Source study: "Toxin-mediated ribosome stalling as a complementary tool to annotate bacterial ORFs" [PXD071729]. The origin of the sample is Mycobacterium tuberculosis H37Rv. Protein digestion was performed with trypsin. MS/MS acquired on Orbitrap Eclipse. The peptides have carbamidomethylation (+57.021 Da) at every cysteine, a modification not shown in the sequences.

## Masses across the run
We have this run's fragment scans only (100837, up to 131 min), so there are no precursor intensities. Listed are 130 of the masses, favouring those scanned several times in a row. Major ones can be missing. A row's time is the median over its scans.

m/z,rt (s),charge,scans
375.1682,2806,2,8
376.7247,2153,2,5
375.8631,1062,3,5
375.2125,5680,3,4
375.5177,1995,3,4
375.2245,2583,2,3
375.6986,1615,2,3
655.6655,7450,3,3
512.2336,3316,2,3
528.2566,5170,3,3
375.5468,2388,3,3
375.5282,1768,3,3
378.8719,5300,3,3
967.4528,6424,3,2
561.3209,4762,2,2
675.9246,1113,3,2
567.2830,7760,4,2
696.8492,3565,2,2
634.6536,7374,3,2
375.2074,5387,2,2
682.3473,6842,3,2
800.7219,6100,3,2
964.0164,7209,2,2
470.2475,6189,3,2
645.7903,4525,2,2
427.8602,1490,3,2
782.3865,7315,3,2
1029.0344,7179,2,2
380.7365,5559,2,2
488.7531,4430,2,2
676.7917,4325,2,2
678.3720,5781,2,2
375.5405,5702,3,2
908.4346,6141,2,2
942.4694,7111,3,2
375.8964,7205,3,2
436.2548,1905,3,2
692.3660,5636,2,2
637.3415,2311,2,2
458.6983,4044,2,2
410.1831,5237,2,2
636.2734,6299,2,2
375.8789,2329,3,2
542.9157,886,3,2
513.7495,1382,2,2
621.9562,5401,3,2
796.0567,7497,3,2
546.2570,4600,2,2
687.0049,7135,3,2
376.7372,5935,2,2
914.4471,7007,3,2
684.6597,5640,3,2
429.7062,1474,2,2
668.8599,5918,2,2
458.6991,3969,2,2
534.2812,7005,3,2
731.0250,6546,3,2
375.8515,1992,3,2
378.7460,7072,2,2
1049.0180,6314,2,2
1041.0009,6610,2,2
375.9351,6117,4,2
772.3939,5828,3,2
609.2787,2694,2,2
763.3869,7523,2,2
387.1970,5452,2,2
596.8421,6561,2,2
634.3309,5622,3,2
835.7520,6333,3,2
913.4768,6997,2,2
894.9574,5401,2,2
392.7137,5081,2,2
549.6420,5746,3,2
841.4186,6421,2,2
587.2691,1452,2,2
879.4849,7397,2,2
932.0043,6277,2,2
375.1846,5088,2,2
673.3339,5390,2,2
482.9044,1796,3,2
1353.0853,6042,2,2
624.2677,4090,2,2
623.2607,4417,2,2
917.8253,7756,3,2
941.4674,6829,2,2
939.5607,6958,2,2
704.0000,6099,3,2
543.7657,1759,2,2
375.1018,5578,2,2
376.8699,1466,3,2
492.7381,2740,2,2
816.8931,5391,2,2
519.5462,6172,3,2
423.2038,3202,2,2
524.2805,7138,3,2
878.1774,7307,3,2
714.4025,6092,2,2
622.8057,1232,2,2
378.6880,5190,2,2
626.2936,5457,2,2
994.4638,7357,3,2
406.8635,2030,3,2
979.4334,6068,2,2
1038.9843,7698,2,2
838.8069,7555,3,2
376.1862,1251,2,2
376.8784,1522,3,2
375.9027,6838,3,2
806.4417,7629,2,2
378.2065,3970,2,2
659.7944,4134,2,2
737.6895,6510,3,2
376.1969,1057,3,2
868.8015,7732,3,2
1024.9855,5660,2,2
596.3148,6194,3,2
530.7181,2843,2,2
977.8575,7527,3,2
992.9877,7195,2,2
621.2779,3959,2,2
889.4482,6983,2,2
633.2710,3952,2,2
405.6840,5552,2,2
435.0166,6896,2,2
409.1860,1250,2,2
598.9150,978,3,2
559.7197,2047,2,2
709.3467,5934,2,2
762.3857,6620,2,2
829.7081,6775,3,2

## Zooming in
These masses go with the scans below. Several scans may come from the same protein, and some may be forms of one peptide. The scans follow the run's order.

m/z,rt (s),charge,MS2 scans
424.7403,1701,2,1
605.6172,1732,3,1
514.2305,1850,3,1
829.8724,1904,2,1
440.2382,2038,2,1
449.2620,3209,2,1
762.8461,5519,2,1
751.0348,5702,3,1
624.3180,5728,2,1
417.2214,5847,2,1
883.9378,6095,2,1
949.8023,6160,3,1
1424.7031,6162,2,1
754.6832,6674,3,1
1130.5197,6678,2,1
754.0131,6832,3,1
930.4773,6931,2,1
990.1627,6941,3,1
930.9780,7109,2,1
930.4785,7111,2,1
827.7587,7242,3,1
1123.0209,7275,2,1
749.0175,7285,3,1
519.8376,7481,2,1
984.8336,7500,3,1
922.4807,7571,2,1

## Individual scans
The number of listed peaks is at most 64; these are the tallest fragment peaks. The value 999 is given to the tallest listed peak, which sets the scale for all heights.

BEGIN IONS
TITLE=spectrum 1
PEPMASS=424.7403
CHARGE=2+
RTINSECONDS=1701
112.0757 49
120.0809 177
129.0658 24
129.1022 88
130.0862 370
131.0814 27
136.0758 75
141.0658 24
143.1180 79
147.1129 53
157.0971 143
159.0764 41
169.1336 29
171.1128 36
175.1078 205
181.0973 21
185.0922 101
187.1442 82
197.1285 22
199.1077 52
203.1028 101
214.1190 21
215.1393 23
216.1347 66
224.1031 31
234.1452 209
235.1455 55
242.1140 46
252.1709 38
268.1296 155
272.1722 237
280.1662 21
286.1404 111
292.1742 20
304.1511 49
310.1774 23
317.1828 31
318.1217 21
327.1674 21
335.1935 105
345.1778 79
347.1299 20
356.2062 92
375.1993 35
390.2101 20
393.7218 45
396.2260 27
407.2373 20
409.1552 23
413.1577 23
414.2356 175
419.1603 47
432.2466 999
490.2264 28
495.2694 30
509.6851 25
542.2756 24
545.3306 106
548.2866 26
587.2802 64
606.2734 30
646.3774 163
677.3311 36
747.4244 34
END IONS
Fragment ions:
| m/z | ion |
|---|---|
| 129.1022 | y1-H2O |
| 130.0862 | y1-NH3 |
| 147.1129 | y1 |
| 171.1128 | int PT-CO |
| 175.1078 | a2 |
| 181.0973 | int PT-H2O |
| 185.0922 | b2-H2O |
| 187.1442 | int TI-CO |
| 197.1285 | int TI-H2O |
| 199.1077 | int PT |
| 203.1028 | b2 |
| 215.1393 | int TI |
| 216.1347 | y2-H2O |
| 234.1452 | y2 |
| 286.1404 | b3-H2O |
| 304.1511 | b3 |
| 317.1828 | y3-H2O |
| 335.1935 | y3 |
| 414.2356 | y4-H2O |
| 432.2466 | y4 |
| 545.3306 | y5 |
| 646.3774 | y6 |
| 747.4244 | y7 |
Likeliest peptide: TTTIPTSK
ID confidence: 99%

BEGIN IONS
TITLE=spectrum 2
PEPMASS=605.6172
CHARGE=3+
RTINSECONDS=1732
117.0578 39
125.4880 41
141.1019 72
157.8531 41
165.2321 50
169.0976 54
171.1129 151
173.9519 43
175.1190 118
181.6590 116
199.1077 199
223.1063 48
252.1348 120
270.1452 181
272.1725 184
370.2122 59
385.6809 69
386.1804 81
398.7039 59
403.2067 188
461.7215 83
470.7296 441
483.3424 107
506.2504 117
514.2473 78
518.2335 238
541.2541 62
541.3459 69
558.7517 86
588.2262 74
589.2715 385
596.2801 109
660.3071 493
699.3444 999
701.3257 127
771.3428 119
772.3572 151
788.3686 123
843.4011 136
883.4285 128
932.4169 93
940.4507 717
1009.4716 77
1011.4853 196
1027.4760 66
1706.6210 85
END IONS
Fragment ions:
| m/z | ion |
|---|---|
| 175.1190 | y1 |
| 385.6809 | y7-H2O^2 |
| 386.1804 | y3-NH3 |
| 398.7039 | b8^2 |
| 403.2067 | y3 |
| 461.7215 | b10-H2O^2 |
| 470.7296 | b10^2 |
| 514.2473 | b11^2 |
| 518.2335 | y4 |
| 558.7517 | y11^2 |
| 589.2715 | y5 |
| 660.3071 | y6 |
| 699.3444 | b7 |
| 771.3428 | y7-NH3 |
| 788.3686 | y7 |
| 883.4285 | b9 |
| 932.4169 | y9 |
| 940.4507 | b10 |
| 1009.4716 | b11-H2O |
| 1027.4760 | b11 |
Likeliest peptide: RGALEGDPSGSQAADNNR
ID confidence: 99%
Probable second peptide in the scan: TPAPAAGQDEPR, 2+, precursor 605.30. Ions: b2 199.1077, b3 270.1452, y2 272.1725, y6 701.3257, y7 772.3572, y8 843.4011, y10 1011.4853

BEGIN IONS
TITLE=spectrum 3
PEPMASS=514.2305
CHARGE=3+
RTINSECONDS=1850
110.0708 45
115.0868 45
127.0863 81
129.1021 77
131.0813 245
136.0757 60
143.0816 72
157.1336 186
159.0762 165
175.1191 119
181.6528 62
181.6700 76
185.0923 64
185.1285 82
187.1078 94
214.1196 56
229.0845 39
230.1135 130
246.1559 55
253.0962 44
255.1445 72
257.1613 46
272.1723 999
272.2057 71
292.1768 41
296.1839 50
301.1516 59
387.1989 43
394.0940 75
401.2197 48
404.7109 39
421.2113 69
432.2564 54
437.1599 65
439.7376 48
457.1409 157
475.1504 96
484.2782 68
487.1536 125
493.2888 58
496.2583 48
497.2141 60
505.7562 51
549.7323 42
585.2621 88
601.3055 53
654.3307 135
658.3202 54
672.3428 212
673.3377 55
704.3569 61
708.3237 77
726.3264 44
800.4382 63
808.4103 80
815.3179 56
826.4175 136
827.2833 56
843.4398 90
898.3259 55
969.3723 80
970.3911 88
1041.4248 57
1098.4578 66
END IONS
Fragment ions:
| m/z | ion |
|---|---|
| 110.0708 | immonium H |
| 131.0813 | a2 |
| 159.0762 | b2 |
| 175.1191 | y1 |
| 214.1196 | int AAA |
| 230.1135 | b3 |
| 255.1445 | y2-NH3 |
| 272.1723 | y2 |
| 301.1516 | b4 |
| 387.1989 | y3 |
| 549.7323 | y9^2 |
| 708.3237 | y5-H2O |
| 726.3264 | y5 |
| 970.3911 | y7 |
| 1041.4248 | y8 |
| 1098.4578 | y9 |
Likeliest peptide: SAAAAAGADEW[Oxidation]HDPR
ID confidence: 65%
Runners-up: SAAAAAGADEWH[Oxidation]DPR 5%; anything else 30%
The site of the modification is ambiguous.

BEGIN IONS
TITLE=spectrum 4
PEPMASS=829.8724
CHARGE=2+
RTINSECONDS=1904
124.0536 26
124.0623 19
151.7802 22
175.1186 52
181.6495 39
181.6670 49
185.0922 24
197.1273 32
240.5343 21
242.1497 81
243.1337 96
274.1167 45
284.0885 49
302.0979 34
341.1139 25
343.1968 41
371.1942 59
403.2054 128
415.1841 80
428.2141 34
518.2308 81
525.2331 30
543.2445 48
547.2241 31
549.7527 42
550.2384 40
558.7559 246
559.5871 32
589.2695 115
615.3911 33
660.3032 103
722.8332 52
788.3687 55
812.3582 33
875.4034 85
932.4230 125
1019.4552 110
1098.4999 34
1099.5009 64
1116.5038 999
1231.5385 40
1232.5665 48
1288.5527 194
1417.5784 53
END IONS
Against scan 2, this peptide measures about 156.10 Da lighter. Shared peaks include that scan's y1, y3, y4, y5, y6, y7, y9 and y11^2. Shifted by that mass: that scan's b7 to 543.2445 (b6 here).
Fragment ions:
| m/z | ion |
|---|---|
| 175.1186 | y1 |
| 185.0922 | int PS |
| 242.1497 | b3 |
| 243.1337 | int LE |
| 284.0885 | int EGD-H2O |
| 302.0979 | int EGD |
| 343.1968 | a4 |
| 371.1942 | b4 |
| 403.2054 | y3 |
| 415.1841 | int LEGD |
| 428.2141 | b5 |
| 518.2308 | y4 |
| 525.2331 | b6-H2O |
| 543.2445 | b6 |
| 549.7527 | y11-H2O^2 |
| 550.2384 | y11-NH3^2 |
| 558.7559 | y11^2 |
| 589.2695 | y5 |
| 660.3032 | y6 |
| 788.3687 | y7 |
| 875.4034 | y8 |
| 932.4230 | y9 |
| 1019.4552 | y10 |
| 1098.4999 | y11-H2O |
| 1116.5038 | y11 |
| 1231.5385 | y12 |
| 1288.5527 | y13 |
| 1417.5784 | y14 |
Likeliest peptide: GALEGDPSGSQAADNNR
ID confidence: 99%

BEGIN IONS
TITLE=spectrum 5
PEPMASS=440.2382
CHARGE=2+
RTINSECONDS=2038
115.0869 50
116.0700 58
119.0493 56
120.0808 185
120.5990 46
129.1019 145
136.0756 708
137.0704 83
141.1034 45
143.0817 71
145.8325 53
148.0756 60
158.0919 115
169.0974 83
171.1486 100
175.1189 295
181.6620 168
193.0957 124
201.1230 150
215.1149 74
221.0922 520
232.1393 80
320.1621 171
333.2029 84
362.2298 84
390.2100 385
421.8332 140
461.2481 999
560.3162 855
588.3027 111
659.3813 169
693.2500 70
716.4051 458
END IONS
Fragment ions:
| m/z | ion |
|---|---|
| 136.0756 | immonium Y |
| 158.0919 | y1-NH3 |
| 175.1189 | y1 |
| 193.0957 | a2 |
| 215.1149 | y2-NH3 |
| 221.0922 | b2 |
| 232.1393 | y2 |
| 320.1621 | b3 |
| 390.2100 | y4 |
| 461.2481 | y5 |
| 560.3162 | y6 |
| 659.3813 | y7 |
| 716.4051 | y8 |
Likeliest peptide: YGVVAGTGR
ID confidence: 99%

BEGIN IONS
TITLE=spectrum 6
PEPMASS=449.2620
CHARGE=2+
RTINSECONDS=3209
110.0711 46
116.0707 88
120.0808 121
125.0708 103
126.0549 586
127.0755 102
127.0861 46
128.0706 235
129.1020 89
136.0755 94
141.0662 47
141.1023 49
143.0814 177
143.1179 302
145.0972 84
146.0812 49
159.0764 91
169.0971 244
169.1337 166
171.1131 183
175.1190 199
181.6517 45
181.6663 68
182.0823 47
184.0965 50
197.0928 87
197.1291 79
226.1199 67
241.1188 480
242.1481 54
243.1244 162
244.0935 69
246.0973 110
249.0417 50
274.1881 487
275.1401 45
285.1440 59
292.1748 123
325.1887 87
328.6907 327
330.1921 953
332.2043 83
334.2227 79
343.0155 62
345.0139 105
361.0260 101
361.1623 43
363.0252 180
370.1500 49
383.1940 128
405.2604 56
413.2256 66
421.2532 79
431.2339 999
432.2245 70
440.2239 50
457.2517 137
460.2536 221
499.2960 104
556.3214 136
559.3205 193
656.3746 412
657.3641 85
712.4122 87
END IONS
Fragment ions:
| m/z | ion |
|---|---|
| 143.1179 | a2 |
| 171.1131 | b2 |
| 175.1190 | y1 |
| 242.1481 | b3 |
| 274.1881 | y2 |
| 328.6907 | y6^2 |
| 383.1940 | int PVAD |
| 460.2536 | y4 |
| 559.3205 | y5 |
| 656.3746 | y6 |
Likeliest peptide: GLAPVADVR
ID confidence: 99%

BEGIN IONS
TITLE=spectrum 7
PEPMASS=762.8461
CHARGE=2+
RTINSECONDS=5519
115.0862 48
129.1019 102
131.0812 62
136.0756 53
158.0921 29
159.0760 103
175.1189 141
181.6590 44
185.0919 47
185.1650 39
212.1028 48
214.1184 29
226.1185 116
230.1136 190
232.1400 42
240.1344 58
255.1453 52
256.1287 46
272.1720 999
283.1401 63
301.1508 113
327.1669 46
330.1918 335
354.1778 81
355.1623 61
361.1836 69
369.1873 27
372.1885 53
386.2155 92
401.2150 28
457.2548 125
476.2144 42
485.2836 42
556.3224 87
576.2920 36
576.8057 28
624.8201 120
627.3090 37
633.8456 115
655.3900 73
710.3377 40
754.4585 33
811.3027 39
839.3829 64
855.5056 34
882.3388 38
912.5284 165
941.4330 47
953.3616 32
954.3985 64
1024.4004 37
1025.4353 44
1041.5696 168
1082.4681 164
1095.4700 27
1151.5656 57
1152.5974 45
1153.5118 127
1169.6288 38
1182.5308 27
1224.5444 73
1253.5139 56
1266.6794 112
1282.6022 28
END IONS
Fragment ions:
| m/z | ion |
|---|---|
| 131.0812 | a2 |
| 158.0921 | y1-NH3 |
| 159.0760 | b2 |
| 175.1189 | y1 |
| 212.1028 | b3-H2O |
| 214.1184 | int AAA |
| 230.1136 | b3 |
| 255.1453 | y2-NH3 |
| 272.1720 | y2 |
| 283.1401 | b4-H2O |
| 301.1508 | b4 |
| 354.1778 | b5-H2O |
| 369.1873 | y3-H2O |
| 372.1885 | b5 |
| 710.3377 | y5 |
| 839.3829 | y6 |
| 954.3985 | y7 |
| 1025.4353 | y8 |
| 1082.4681 | y9 |
| 1153.5118 | y10 |
| 1224.5444 | y11 |
| 1253.5139 | b13 |
Likeliest peptide: SAAAAAGADEWHDPR
ID confidence: 99%

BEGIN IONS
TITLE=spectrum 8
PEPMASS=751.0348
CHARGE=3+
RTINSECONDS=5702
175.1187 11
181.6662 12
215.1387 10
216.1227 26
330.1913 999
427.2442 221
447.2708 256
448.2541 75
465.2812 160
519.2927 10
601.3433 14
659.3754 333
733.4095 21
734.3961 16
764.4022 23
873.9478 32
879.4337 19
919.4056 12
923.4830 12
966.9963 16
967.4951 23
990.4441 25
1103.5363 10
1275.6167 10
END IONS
Fragment ions:
| m/z | ion |
|---|---|
| 175.1187 | y1 |
| 601.3433 | y6 |
| 764.4022 | y7 |
| 873.9478 | y17^2 |
| 879.4337 | y8 |
| 923.4830 | y18^2 |
| 966.9963 | y19^2 |
| 967.4951 | y19^2 isotope |
| 1103.5363 | y11-NH3 |
Likeliest peptide: SACSVTTRPGNAAVDYGGAQIR
ID confidence: 90%

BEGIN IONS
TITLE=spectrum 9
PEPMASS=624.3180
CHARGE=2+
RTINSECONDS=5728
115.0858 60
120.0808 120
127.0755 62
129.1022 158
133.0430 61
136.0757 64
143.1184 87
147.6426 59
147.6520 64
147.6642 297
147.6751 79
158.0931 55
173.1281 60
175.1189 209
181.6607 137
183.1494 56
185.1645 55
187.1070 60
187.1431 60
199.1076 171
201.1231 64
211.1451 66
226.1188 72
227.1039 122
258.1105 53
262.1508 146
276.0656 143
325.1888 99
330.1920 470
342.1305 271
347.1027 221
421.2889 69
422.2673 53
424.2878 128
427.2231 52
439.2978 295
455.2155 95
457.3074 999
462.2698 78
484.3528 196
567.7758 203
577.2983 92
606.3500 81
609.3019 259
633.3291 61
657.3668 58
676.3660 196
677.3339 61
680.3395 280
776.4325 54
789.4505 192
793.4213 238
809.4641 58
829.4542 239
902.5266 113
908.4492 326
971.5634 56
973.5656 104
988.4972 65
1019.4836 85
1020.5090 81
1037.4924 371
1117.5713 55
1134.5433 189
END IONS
Fragment ions:
| m/z | ion |
|---|---|
| 120.0808 | immonium F |
| 158.0931 | y1-NH3 |
| 175.1189 | y1 |
| 183.1494 | a2 |
| 211.1451 | b2 |
| 262.1508 | y2 |
| 342.1305 | int PED |
| 427.2231 | a4 |
| 455.2155 | b4 |
| 567.7758 | y10^2 |
| 609.3019 | y5 |
| 680.3395 | y6 |
| 793.4213 | y7 |
| 908.4492 | y8 |
| 1019.4836 | y9-H2O |
| 1037.4924 | y9 |
| 1134.5433 | y10 |
Likeliest peptide: IPEDLAFAESR
ID confidence: 99%
Probable second peptide in the scan: CDALLVDTVSR, 2+, precursor 624.82. Ions: b2 276.0656, b3 347.1027, y4 462.2698, y5 577.2983, y6 676.3660, y7 789.4505, y8 902.5266, y9 973.5656

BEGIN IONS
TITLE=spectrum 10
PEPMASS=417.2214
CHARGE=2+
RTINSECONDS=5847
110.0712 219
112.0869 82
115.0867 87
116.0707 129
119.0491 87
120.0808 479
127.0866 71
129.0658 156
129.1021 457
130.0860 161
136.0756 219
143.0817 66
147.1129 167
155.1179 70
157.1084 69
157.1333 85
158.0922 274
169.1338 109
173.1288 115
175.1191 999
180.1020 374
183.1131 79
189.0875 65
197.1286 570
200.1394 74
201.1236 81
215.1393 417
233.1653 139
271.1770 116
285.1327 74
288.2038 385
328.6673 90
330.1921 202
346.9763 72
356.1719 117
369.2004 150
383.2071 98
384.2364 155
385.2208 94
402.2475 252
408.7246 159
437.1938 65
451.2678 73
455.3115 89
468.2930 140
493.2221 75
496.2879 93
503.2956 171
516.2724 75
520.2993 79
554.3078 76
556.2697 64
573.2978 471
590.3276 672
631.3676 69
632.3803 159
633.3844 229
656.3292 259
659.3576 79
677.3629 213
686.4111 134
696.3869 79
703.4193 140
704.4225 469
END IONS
Fragment ions:
| m/z | ion |
|---|---|
| 110.0712 | immonium H |
| 120.0808 | immonium F |
| 129.1021 | y1-H2O |
| 130.0860 | y1-NH3 |
| 147.1129 | y1 |
| 385.2208 | prec-CH4SO^2 |
| 451.2678 | y4-NH3 |
| 468.2930 | y4 |
| 686.4111 | y6 |
Likeliest peptide: M[Oxidation]AFHAIK
ID confidence: 90%

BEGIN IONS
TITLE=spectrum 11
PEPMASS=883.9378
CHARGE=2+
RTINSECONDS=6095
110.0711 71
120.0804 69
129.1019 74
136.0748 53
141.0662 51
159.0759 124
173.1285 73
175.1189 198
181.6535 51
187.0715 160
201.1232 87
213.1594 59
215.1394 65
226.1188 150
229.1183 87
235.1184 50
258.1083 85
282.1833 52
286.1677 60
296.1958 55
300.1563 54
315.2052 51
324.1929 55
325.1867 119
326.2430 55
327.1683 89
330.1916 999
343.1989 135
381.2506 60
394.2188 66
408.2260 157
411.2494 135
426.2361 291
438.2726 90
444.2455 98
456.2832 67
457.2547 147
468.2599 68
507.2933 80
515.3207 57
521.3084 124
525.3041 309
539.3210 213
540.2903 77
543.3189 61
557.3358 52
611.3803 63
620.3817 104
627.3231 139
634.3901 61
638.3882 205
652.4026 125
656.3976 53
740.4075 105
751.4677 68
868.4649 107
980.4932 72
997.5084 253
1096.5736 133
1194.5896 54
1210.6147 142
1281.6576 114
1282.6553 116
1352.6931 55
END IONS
Fragment ions:
| m/z | ion |
|---|---|
| 110.0711 | immonium H |
| 159.0759 | a2 |
| 175.1189 | y1 |
| 187.0715 | b2 |
| 258.1083 | int DAA |
| 300.1563 | b3 |
| 394.2188 | y3-NH3 |
| 411.2494 | y3 |
| 540.2903 | y4 |
| 627.3231 | y5 |
| 740.4075 | y6 |
| 868.4649 | y7 |
| 997.5084 | y8 |
| 1096.5736 | y9 |
| 1210.6147 | y10 |
| 1281.6576 | y11 |
| 1282.6553 | y11 isotope |
| 1352.6931 | y12 |
Likeliest peptide: GEIDAANVEQISEHVR
ID confidence: 99%

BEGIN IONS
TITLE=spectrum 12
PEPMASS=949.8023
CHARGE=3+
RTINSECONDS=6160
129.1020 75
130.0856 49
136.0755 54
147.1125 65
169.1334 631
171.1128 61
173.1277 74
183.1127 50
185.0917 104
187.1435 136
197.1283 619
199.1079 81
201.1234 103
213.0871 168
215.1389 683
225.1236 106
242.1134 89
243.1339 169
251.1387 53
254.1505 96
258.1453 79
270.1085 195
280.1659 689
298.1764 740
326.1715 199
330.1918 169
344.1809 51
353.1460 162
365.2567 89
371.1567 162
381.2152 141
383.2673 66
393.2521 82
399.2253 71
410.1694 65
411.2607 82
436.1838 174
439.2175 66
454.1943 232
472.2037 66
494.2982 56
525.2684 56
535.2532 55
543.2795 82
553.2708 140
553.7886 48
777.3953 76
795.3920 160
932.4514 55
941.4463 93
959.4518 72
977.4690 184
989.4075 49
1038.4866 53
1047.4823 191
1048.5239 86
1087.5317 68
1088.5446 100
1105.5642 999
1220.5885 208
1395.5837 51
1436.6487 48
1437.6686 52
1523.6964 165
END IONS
Fragment ions:
| m/z | ion |
|---|---|
| 129.1020 | y1-H2O |
| 130.0856 | y1-NH3 |
| 136.0755 | immonium Y |
| 147.1125 | y1 |
| 215.1389 | a2 |
| 225.1236 | b2-H2O |
| 243.1339 | b2 |
| 258.1453 | y2-H2O |
| 270.1085 | int PDG |
| 280.1659 | int TPV-H2O |
| 298.1764 | int TPV |
| 326.1715 | b3-H2O |
| 344.1809 | b3 |
| 371.1567 | int PDGT |
| 399.2253 | int TPVT |
| 411.2607 | int ITPV |
| 439.2175 | y3 |
| 472.2037 | int PDGTT |
| 795.3920 | y7 |
| 941.4463 | y18^2 |
| 1038.4866 | y20-H2O^2 |
| 1047.4823 | y20^2 |
| 1088.5446 | y10-NH3 |
| 1105.5642 | y10 |
| 1220.5885 | y11 |
| 1436.6487 | y13 |
| 1523.6964 | y14 |
Likeliest peptide: EITPVTLPDGTTVSTDDGPRPGTTYEK
ID confidence: 90%

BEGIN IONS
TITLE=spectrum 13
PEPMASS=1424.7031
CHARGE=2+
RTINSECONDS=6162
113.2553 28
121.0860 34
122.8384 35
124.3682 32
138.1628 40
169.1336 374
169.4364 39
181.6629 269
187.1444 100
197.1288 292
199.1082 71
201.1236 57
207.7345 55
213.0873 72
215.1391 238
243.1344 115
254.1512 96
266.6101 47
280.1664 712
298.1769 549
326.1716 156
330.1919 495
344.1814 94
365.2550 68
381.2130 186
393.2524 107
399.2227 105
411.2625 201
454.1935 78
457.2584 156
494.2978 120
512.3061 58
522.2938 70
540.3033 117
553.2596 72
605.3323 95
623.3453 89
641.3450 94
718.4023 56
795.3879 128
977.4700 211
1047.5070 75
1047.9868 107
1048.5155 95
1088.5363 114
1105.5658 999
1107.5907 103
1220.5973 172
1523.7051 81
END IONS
Fragment ions:
| m/z | ion |
|---|---|
| 215.1391 | a2 |
| 243.1344 | b2 |
| 280.1664 | int TPV-H2O |
| 298.1769 | int TPV |
| 326.1716 | b3-H2O |
| 344.1814 | b3 |
| 399.2227 | int TPVT |
| 411.2625 | int ITPV |
| 512.3061 | a5 |
| 522.2938 | b5-H2O |
| 540.3033 | b5 |
| 623.3453 | b6-H2O |
| 641.3450 | b6 |
| 795.3879 | y7 |
| 1088.5363 | y10-NH3 |
| 1105.5658 | y10 |
| 1220.5973 | y11 |
| 1523.7051 | y14 |
Likeliest peptide: EITPVTLPDGTTVSTDDGPRPGTTYEK at M+1
ID confidence: 90%

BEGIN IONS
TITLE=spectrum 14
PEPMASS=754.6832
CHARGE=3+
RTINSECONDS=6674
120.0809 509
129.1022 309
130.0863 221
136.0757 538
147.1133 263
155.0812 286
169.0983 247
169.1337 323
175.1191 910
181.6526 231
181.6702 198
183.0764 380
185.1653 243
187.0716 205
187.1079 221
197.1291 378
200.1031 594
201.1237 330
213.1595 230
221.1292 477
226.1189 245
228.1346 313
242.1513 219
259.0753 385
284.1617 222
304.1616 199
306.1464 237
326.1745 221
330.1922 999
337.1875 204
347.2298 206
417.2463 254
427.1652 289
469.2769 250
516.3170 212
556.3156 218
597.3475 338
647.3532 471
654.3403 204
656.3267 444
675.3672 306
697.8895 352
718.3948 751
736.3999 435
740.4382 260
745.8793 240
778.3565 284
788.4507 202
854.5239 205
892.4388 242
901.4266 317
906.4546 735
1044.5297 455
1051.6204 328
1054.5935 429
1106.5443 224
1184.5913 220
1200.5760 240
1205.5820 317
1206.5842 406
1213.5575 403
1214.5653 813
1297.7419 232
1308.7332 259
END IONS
Fragment ions:
| m/z | ion |
|---|---|
| 120.0809 | immonium F |
| 175.1191 | y1 |
| 221.1292 | a2 |
| 304.1616 | y2 |
| 306.1464 | b3 |
| 417.2463 | y3 |
| 516.3170 | y4 |
| 647.3532 | y5 |
| 718.3948 | y6 |
| 778.3565 | b7-H2O |
| 906.4546 | y8 |
| 1205.5820 | y12 |
| 1206.5842 | y12 isotope |
Likeliest peptide: TFGLETM[Oxidation]CVGGGQGMAMVIER at M+2
ID confidence: 90%

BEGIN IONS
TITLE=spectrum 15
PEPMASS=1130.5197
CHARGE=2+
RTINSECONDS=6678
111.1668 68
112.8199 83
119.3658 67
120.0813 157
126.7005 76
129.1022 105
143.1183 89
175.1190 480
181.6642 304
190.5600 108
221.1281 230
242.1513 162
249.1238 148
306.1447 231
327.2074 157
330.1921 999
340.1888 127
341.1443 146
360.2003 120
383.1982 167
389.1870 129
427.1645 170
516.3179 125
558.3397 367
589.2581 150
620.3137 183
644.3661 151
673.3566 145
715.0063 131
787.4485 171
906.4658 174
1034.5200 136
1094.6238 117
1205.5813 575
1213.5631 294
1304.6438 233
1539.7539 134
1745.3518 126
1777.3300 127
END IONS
Fragment ions:
| m/z | ion |
|---|---|
| 120.0813 | immonium F |
| 175.1190 | y1 |
| 221.1281 | a2 |
| 249.1238 | b2 |
| 306.1447 | b3 |
| 516.3179 | y4 |
| 906.4658 | y8 |
| 1034.5200 | y9 |
| 1205.5813 | y12 |
| 1304.6438 | y13 |
Likeliest peptide: TFGLETM[Oxidation]CVGGGQGMAMVIER
ID confidence: 90%

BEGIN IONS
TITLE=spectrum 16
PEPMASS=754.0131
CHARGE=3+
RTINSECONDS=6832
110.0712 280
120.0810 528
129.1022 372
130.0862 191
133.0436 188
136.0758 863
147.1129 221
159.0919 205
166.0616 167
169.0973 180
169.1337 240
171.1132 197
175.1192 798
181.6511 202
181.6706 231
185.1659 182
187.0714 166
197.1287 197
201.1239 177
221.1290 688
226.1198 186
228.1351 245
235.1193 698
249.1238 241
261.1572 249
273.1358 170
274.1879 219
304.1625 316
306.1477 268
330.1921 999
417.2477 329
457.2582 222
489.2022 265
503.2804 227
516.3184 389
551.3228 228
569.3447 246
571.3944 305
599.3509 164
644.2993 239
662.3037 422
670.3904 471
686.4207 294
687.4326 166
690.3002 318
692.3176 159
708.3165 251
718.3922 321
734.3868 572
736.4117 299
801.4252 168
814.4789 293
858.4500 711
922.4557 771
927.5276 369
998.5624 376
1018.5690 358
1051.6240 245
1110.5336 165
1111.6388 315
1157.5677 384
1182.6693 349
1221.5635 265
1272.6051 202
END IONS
Same neutral mass as scan 15, in a different charge state, but 3 min later. A modification may sit on another residue here, which would move the fragments between the two sites. Shared peaks include that scan's b2, b3, y1 and y4.
Fragment ions:
| m/z | ion |
|---|---|
| 120.0810 | immonium F |
| 133.0436 | immonium C(cam) |
| 175.1192 | y1 |
| 221.1290 | a2 |
| 249.1238 | b2 |
| 304.1625 | y2 |
| 306.1477 | b3 |
| 417.2477 | y3 |
| 516.3184 | y4 |
| 599.3509 | y5-CH4SO |
| 670.3904 | y6-CH4SO |
| 734.3868 | y6 |
| 858.4500 | y8-CH4SO |
| 922.4557 | y8 |
| 1221.5635 | y12 |
Likeliest peptide: TFGLETMCVGGGQGMAM[Oxidation]VIER
ID confidence: 65%
Runners-up: TFGLETMCVGGGQGM[Oxidation]AMVIER 25%
The site of the modification is ambiguous.

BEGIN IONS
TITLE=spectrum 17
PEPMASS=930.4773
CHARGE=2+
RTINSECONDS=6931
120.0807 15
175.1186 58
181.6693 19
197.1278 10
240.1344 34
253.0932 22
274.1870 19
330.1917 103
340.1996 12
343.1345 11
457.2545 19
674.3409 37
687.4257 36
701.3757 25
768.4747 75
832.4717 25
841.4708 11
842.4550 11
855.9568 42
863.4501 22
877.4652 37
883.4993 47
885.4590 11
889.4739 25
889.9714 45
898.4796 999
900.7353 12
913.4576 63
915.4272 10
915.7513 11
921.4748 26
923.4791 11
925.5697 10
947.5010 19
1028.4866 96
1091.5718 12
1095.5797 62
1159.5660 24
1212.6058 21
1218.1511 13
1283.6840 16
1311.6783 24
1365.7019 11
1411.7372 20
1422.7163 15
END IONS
Fragment ions:
| m/z | ion |
|---|---|
| 175.1186 | y1 |
| 240.1344 | b3-H2O |
| 274.1870 | y2 |
| 701.3757 | b7 |
| 768.4747 | y7-CH4SO |
| 832.4717 | y7 |
| 883.4993 | y8-CH4SO |
| 885.4590 | a9 |
| 898.4796 | prec-CH4SO^2 |
| 913.4576 | b9 |
| 921.4748 | prec-H2O^2 |
| 947.5010 | y8 |
| 1028.4866 | b10 |
| 1095.5797 | y10-CH4SO |
| 1159.5660 | y10 |
| 1212.6058 | b12 |
| 1283.6840 | a13 |
| 1311.6783 | b13 |
| 1422.7163 | b14-NH3 |
Likeliest peptide: GSLVGMRPDDLAVQM[Oxidation]VR
ID confidence: 90%

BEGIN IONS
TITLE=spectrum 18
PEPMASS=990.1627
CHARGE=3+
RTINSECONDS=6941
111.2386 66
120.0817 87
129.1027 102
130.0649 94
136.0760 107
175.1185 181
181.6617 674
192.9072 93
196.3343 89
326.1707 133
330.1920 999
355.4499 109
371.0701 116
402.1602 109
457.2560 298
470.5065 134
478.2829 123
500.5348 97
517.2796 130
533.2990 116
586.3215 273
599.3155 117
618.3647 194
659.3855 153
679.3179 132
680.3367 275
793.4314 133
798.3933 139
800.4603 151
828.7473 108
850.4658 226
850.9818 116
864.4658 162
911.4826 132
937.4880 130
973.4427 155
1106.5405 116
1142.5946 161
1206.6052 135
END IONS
Fragment ions:
| m/z | ion |
|---|---|
| 136.0760 | immonium Y |
| 175.1185 | y1 |
| 326.1707 | int LPD |
| 533.2990 | y5 |
| 586.3215 | b5 |
| 680.3367 | y6 |
| 793.4314 | y7 |
| 798.3933 | b7 |
| 800.4603 | y8-CH4SO |
| 864.4658 | y8 |
| 911.4826 | b8 |
| 1206.6052 | y11 |
Likeliest peptide: TDQKLPDIYIAM[Oxidation]GQTAENVAIM[Oxidation]TGISR
ID confidence: 90%

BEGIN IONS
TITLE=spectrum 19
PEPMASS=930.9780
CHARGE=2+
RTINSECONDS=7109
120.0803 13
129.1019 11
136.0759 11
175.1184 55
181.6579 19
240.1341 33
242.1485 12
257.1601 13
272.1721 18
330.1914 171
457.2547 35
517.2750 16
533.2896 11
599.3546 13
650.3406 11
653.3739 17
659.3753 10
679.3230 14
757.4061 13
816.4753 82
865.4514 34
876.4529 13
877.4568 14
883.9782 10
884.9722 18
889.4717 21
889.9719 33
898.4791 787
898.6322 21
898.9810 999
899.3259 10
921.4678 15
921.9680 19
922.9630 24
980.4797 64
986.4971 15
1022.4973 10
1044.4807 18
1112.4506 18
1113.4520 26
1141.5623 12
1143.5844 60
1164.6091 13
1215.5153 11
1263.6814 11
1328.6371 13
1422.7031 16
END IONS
Fragment ions:
| m/z | ion |
|---|---|
| 175.1184 | y1 |
| 240.1341 | b3-H2O |
| 257.1601 | y2-NH3 |
| 457.2547 | y8-H2O^2 |
| 533.2896 | y4 |
| 650.3406 | y11^2 |
| 653.3739 | b7-CH4SO |
| 816.4753 | y7 |
| 865.4514 | b9-CH4SO |
| 898.4791 | prec-CH4SO^2 |
| 898.9810 | prec-CH4SO^2 isotope |
| 921.4678 | prec-H2O^2 |
| 921.9680 | prec-NH3^2 |
| 980.4797 | b10-CH4SO |
| 1044.4807 | b10 |
| 1143.5844 | y10 |
Likeliest peptide: GSLVGM[Oxidation]RPDDLAVQMVR at M+1
ID confidence: 85%
Runners-up: anything else 15%

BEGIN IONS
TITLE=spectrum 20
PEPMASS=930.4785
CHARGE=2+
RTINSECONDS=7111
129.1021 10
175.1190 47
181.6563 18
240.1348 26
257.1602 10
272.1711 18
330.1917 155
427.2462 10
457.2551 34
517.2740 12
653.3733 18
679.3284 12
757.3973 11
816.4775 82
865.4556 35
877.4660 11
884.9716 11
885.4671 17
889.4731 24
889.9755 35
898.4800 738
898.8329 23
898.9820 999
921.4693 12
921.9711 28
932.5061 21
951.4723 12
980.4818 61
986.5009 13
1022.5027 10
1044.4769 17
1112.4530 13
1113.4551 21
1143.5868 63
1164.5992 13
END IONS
Fragment ions:
| m/z | ion |
|---|---|
| 175.1190 | y1 |
| 240.1348 | b3-H2O |
| 257.1602 | y2-NH3 |
| 457.2551 | y8-H2O^2 |
| 653.3733 | b7-CH4SO |
| 816.4775 | y7 |
| 865.4556 | b9-CH4SO |
| 898.4800 | prec-CH4SO^2 |
| 898.9820 | prec-CH4SO^2 isotope |
| 921.4693 | prec-H2O^2 |
| 921.9711 | prec-NH3^2 |
| 980.4818 | b10-CH4SO |
| 1044.4769 | b10 |
| 1143.5868 | y10 |
| 1164.5992 | b12-CH4SO |
Likeliest peptide: GSLVGM[Oxidation]RPDDLAVQMVR
ID confidence: 60%
Runners-up: anything else 40%

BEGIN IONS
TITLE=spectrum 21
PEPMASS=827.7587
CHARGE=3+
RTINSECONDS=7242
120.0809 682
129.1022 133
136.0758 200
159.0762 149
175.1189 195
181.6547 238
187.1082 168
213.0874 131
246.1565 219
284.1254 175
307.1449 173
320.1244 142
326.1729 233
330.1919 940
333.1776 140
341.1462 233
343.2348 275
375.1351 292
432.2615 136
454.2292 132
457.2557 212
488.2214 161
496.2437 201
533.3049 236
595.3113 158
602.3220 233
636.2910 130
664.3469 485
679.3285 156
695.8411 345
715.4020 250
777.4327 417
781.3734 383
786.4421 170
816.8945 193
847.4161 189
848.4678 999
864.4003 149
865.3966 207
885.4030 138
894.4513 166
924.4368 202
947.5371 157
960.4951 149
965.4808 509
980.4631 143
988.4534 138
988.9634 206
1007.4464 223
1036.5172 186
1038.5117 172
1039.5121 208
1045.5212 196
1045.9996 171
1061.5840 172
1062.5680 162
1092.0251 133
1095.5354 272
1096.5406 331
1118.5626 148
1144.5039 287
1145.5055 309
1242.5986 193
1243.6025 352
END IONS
Fragment ions:
| m/z | ion |
|---|---|
| 136.0758 | immonium Y |
| 175.1189 | y1 |
| 326.1729 | b3 |
| 432.2615 | y4 |
| 533.3049 | y5 |
| 602.3220 | b5 |
| 664.3469 | y6 |
| 715.4020 | b6 |
| 777.4327 | y7 |
| 786.4421 | b7 |
| 848.4678 | y8 |
| 947.5371 | y9 |
| 1061.5840 | y10 |
| 1118.5626 | b10 |
Likeliest peptide: LPDIYIAM[Oxidation]GQTAENVAIMTGISR at M+1
ID confidence: 99%

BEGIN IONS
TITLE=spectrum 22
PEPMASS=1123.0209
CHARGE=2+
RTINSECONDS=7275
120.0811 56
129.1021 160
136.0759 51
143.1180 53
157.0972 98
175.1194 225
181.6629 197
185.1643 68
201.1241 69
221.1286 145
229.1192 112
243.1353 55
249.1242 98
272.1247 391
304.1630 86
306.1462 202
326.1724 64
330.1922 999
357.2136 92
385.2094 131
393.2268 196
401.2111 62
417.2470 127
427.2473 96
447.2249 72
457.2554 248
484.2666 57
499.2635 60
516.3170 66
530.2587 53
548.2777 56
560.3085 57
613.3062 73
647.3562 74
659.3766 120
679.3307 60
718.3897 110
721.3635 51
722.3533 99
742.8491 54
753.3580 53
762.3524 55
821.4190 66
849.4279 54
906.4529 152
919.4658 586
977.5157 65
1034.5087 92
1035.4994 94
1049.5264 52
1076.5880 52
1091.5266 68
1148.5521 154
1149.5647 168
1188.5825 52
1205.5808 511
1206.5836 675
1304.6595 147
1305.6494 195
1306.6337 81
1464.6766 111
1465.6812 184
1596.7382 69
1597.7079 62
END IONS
Fragment ions:
| m/z | ion |
|---|---|
| 120.0811 | immonium F |
| 175.1194 | y1 |
| 221.1286 | a2 |
| 249.1242 | b2 |
| 304.1630 | y2 |
| 306.1462 | b3 |
| 401.2111 | b4-H2O |
| 417.2470 | y3 |
| 447.2249 | int FGLE |
| 516.3170 | y4 |
| 530.2587 | b5-H2O |
| 548.2777 | b5 |
| 647.3562 | y5 |
| 718.3897 | y6 |
| 762.3524 | b7-H2O |
| 849.4279 | y7 |
| 906.4529 | y8 |
| 1034.5087 | y9 |
| 1091.5266 | y10 |
| 1148.5521 | y11 |
| 1149.5647 | y11 isotope |
| 1205.5808 | y12 |
| 1206.5836 | y12 isotope |
| 1304.6595 | y13 |
| 1464.6766 | y14 |
| 1465.6812 | y14 isotope |
| 1597.7079 | b16 |
Likeliest peptide: TFGLETMCVGGGQGMAMVIER at M+1
ID confidence: 99%

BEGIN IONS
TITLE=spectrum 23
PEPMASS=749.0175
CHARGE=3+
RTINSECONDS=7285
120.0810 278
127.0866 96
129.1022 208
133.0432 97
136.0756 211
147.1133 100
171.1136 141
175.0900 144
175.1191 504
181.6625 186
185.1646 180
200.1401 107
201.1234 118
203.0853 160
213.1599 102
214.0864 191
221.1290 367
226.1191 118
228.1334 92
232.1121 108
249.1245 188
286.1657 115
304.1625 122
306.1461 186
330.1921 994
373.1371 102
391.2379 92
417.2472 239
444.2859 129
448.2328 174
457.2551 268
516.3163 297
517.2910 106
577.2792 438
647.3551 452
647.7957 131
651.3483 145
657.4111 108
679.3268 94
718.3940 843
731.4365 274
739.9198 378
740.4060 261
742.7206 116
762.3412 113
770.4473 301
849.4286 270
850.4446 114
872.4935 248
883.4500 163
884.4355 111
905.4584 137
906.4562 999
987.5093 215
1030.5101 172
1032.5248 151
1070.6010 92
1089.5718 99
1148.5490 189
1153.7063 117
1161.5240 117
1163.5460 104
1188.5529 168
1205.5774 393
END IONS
Fragment ions:
| m/z | ion |
|---|---|
| 120.0810 | immonium F |
| 133.0432 | immonium C(cam) |
| 175.1191 | y1 |
| 221.1290 | a2 |
| 249.1245 | b2 |
| 304.1625 | y2 |
| 306.1461 | b3 |
| 417.2472 | y3 |
| 516.3163 | y4 |
| 647.3551 | y5 |
| 718.3940 | y6 |
| 849.4286 | y7 |
| 906.4562 | y8 |
| 1148.5490 | y11 |
| 1188.5529 | y12-NH3 |
| 1205.5774 | y12 |
Likeliest peptide: TFGLETMCVGGGQGMAMVIER at M+1
ID confidence: 99%

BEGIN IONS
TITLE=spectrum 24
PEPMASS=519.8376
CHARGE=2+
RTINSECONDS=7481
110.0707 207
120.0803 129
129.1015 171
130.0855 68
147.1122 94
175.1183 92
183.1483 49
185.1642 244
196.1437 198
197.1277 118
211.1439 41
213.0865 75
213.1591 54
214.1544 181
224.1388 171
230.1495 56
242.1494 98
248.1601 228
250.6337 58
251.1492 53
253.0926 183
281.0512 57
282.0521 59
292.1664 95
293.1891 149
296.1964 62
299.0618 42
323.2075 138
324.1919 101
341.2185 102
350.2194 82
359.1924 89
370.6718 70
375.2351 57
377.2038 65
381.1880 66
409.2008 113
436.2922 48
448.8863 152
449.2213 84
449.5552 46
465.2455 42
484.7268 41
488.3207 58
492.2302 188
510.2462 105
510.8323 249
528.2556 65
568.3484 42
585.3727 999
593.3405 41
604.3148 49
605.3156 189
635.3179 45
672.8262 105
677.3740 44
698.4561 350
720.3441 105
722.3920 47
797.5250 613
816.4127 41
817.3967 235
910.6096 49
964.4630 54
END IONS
Fragment ions:
| m/z | ion |
|---|---|
| 175.1183 | y1 |
| 183.1483 | int LP-CO |
| 185.1642 | int LV-CO |
| 211.1439 | int LP |
| 213.1591 | int LV |
| 214.1544 | a2 |
| 224.1388 | b2-H2O |
| 242.1494 | b2 |
| 293.1891 | y5^2 |
| 323.2075 | b3-H2O |
| 324.1919 | b3-NH3 |
| 341.2185 | b3 |
| 375.2351 | y3 |
| 436.2922 | b4-H2O |
| 488.3207 | y4 |
| 510.8323 | prec-H2O^2 |
| 568.3484 | y5-NH3 |
| 585.3727 | y5 |
| 698.4561 | y6 |
| 797.5250 | y7 |
| 910.6096 | y8 |
Likeliest peptide: QLVLPLISR
ID confidence: 99%

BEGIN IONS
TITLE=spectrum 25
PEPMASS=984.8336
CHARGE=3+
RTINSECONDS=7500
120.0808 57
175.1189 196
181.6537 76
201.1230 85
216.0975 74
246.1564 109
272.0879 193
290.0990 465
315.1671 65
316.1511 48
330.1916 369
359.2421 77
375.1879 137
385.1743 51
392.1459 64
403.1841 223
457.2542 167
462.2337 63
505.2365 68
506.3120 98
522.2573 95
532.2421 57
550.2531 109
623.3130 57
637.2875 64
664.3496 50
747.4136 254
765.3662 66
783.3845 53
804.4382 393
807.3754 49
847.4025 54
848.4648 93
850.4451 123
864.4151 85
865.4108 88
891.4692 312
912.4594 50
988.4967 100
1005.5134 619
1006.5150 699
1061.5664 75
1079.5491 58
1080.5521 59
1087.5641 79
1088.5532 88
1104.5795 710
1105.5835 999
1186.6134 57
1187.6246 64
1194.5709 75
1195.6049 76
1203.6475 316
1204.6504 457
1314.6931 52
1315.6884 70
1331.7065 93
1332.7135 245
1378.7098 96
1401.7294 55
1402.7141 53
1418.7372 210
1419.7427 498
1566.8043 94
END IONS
Compared with scan 18, the neutral mass is about 15.99 Da lighter. The peaks in common include that scan's y1. Moved by the same mass: that scan's y6 to 664.3496, y8 to 848.4648.
Fragment ions:
| m/z | ion |
|---|---|
| 175.1189 | y1 |
| 664.3496 | y6 |
| 848.4648 | y8 |
| 1061.5664 | y10 |
| 1079.5491 | b20-H2O^2 |
| 1088.5532 | b20^2 |
| 1187.6246 | b10 |
Likeliest peptide: TDQKLPDIYIAM[Oxidation]GQTAENVAIMTGISR
ID confidence: 60%
Runners-up: anything else 40%
Probable second peptide in the scan: SSDLFSQVVNSGPGSFLAR, 2+, precursor 984.50. Ions: y2 246.1564, b3 290.0990, y3 359.2421, b4 403.1841, y4 506.3120, b5 550.2531, y7 747.4136, y8 804.4382, b8 864.4151, y9 891.4692, y10 1005.5134, y11 1104.5795, y12 1203.6475, y13 1331.7065, y14 1418.7372

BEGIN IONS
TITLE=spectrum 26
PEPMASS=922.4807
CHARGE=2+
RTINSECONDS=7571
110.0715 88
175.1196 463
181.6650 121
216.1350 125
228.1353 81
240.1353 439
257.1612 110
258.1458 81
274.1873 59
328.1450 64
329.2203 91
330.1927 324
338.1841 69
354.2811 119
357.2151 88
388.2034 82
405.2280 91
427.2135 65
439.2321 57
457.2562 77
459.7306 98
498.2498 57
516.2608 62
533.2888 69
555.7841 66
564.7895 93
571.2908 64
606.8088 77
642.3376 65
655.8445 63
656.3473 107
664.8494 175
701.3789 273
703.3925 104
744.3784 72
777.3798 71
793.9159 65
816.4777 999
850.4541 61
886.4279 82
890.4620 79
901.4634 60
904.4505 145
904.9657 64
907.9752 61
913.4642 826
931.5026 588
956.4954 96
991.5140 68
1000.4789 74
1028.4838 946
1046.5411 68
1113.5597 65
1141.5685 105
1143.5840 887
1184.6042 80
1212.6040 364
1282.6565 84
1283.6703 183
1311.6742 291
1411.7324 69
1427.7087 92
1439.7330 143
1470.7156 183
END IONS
Relative to scan 17, this peptide measures about 15.99 Da lighter. Shared peaks include that scan's b7, b9, b10, b12, b13, y1 and y2. Moved by the same mass: scan 17's y7 to 816.4777, y8 to 931.5026, y10 to 1143.5840.
Fragment ions:
| m/z | ion |
|---|---|
| 175.1196 | y1 |
| 228.1353 | int VQ |
| 240.1353 | b3-H2O |
| 257.1612 | y2-NH3 |
| 258.1458 | b3 |
| 274.1873 | y2 |
| 329.2203 | a4 |
| 357.2151 | b4 |
| 388.2034 | y3-NH3 |
| 405.2280 | y3 |
| 457.2562 | y8-H2O^2 |
| 516.2608 | y4-NH3 |
| 533.2888 | y4 |
| 571.2908 | b11^2 |
| 606.8088 | b12^2 |
| 656.3473 | b13^2 |
| 701.3789 | b7 |
| 703.3925 | y6 |
| 744.3784 | y13^2 |
| 777.3798 | b15-NH3^2 |
| 793.9159 | y14^2 |
| 816.4777 | y7 |
| 850.4541 | y15^2 |
| 913.4642 | b9 |
| 931.5026 | y8 |
| 1028.4838 | b10 |
| 1046.5411 | y9 |
| 1141.5685 | b11 |
| 1143.5840 | y10 |
| 1184.6042 | a12 |
| 1212.6040 | b12 |
| 1282.6565 | y11-NH3 |
| 1311.6742 | b13 |
| 1411.7324 | a14 |
| 1439.7330 | b14 |
| 1470.7156 | y13-NH3 |
Likeliest peptide: GSLVGMRPDDLAVQMVR
ID confidence: 99%

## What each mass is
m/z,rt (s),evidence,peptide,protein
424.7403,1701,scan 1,TTTIPTSK,OprA
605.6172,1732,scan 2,RGALEGDPSGSQAADNNR,ureC
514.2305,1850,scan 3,SAAAAAGADEW[Oxidation]HDPR (uncertain),"fadA3, if the peptide is right"
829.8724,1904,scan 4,GALEGDPSGSQAADNNR,ureC
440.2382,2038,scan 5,YGVVAGTGR,pncB1
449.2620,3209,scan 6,GLAPVADVR,ureC
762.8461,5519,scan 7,SAAAAAGADEWHDPR,fadA3
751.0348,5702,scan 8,SACSVTTRPGNAAVDYGGAQIR,OprA
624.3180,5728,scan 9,IPEDLAFAESR,ureC
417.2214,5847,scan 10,M[Oxidation]AFHAIK,fadA3
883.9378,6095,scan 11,GEIDAANVEQISEHVR,OprA
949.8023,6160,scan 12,EITPVTLPDGTTVSTDDGPRPGTTYEK,fadA3
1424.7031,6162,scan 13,EITPVTLPDGTTVSTDDGPRPGTTYEK at M+1,fadA3
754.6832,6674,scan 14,TFGLETM[Oxidation]CVGGGQGMAMVIER at M+2,fadA3
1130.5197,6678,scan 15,TFGLETM[Oxidation]CVGGGQGMAMVIER,fadA3
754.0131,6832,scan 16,TFGLETMCVGGGQGMAM[Oxidation]VIER (site uncertain),fadA3
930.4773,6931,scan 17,GSLVGMRPDDLAVQM[Oxidation]VR,fadA3
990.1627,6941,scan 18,TDQKLPDIYIAM[Oxidation]GQTAENVAIM[Oxidation]TGISR,fadA3
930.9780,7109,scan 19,GSLVGM[Oxidation]RPDDLAVQMVR at M+1,fadA3
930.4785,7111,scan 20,GSLVGM[Oxidation]RPDDLAVQMVR (uncertain),"fadA3, if the peptide is right"
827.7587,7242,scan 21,LPDIYIAM[Oxidation]GQTAENVAIMTGISR at M+1,fadA3
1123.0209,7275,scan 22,TFGLETMCVGGGQGMAMVIER at M+1,fadA3
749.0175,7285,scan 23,TFGLETMCVGGGQGMAMVIER at M+1,fadA3
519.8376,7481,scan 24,QLVLPLISR,OprA
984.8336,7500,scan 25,TDQKLPDIYIAM[Oxidation]GQTAENVAIMTGISR (uncertain),"fadA3, if the peptide is right"
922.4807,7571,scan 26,GSLVGMRPDDLAVQMVR,fadA3

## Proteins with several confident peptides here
- Scans 1, 8, 11 and 24: 4 peptides of Osmosensory protein A (OprA, O33361). These scans cover residues 2-31, 45-60 and 148-156 of its 158 residues.
- Scans 2, 4, 6 and 9: 4 peptides of Urease subunit alpha (ureC, P9WFF1). These scans cover residues 333-343, 392-409 and 520-528 of its 577 residues.
- Scans 7, 10, 12, 13, 14, 15, 16, 17, 18, 19, 21, 22, 23 and 26: 7 peptides of Probable beta-ketoacyl CoA thiolase FadA3 (fadA3, O53422). These scans cover residues 20-36, 99-105, 146-187, 213-239 and 383-403 of its 405 residues. Scans 3, 20 and 25 may belong here too.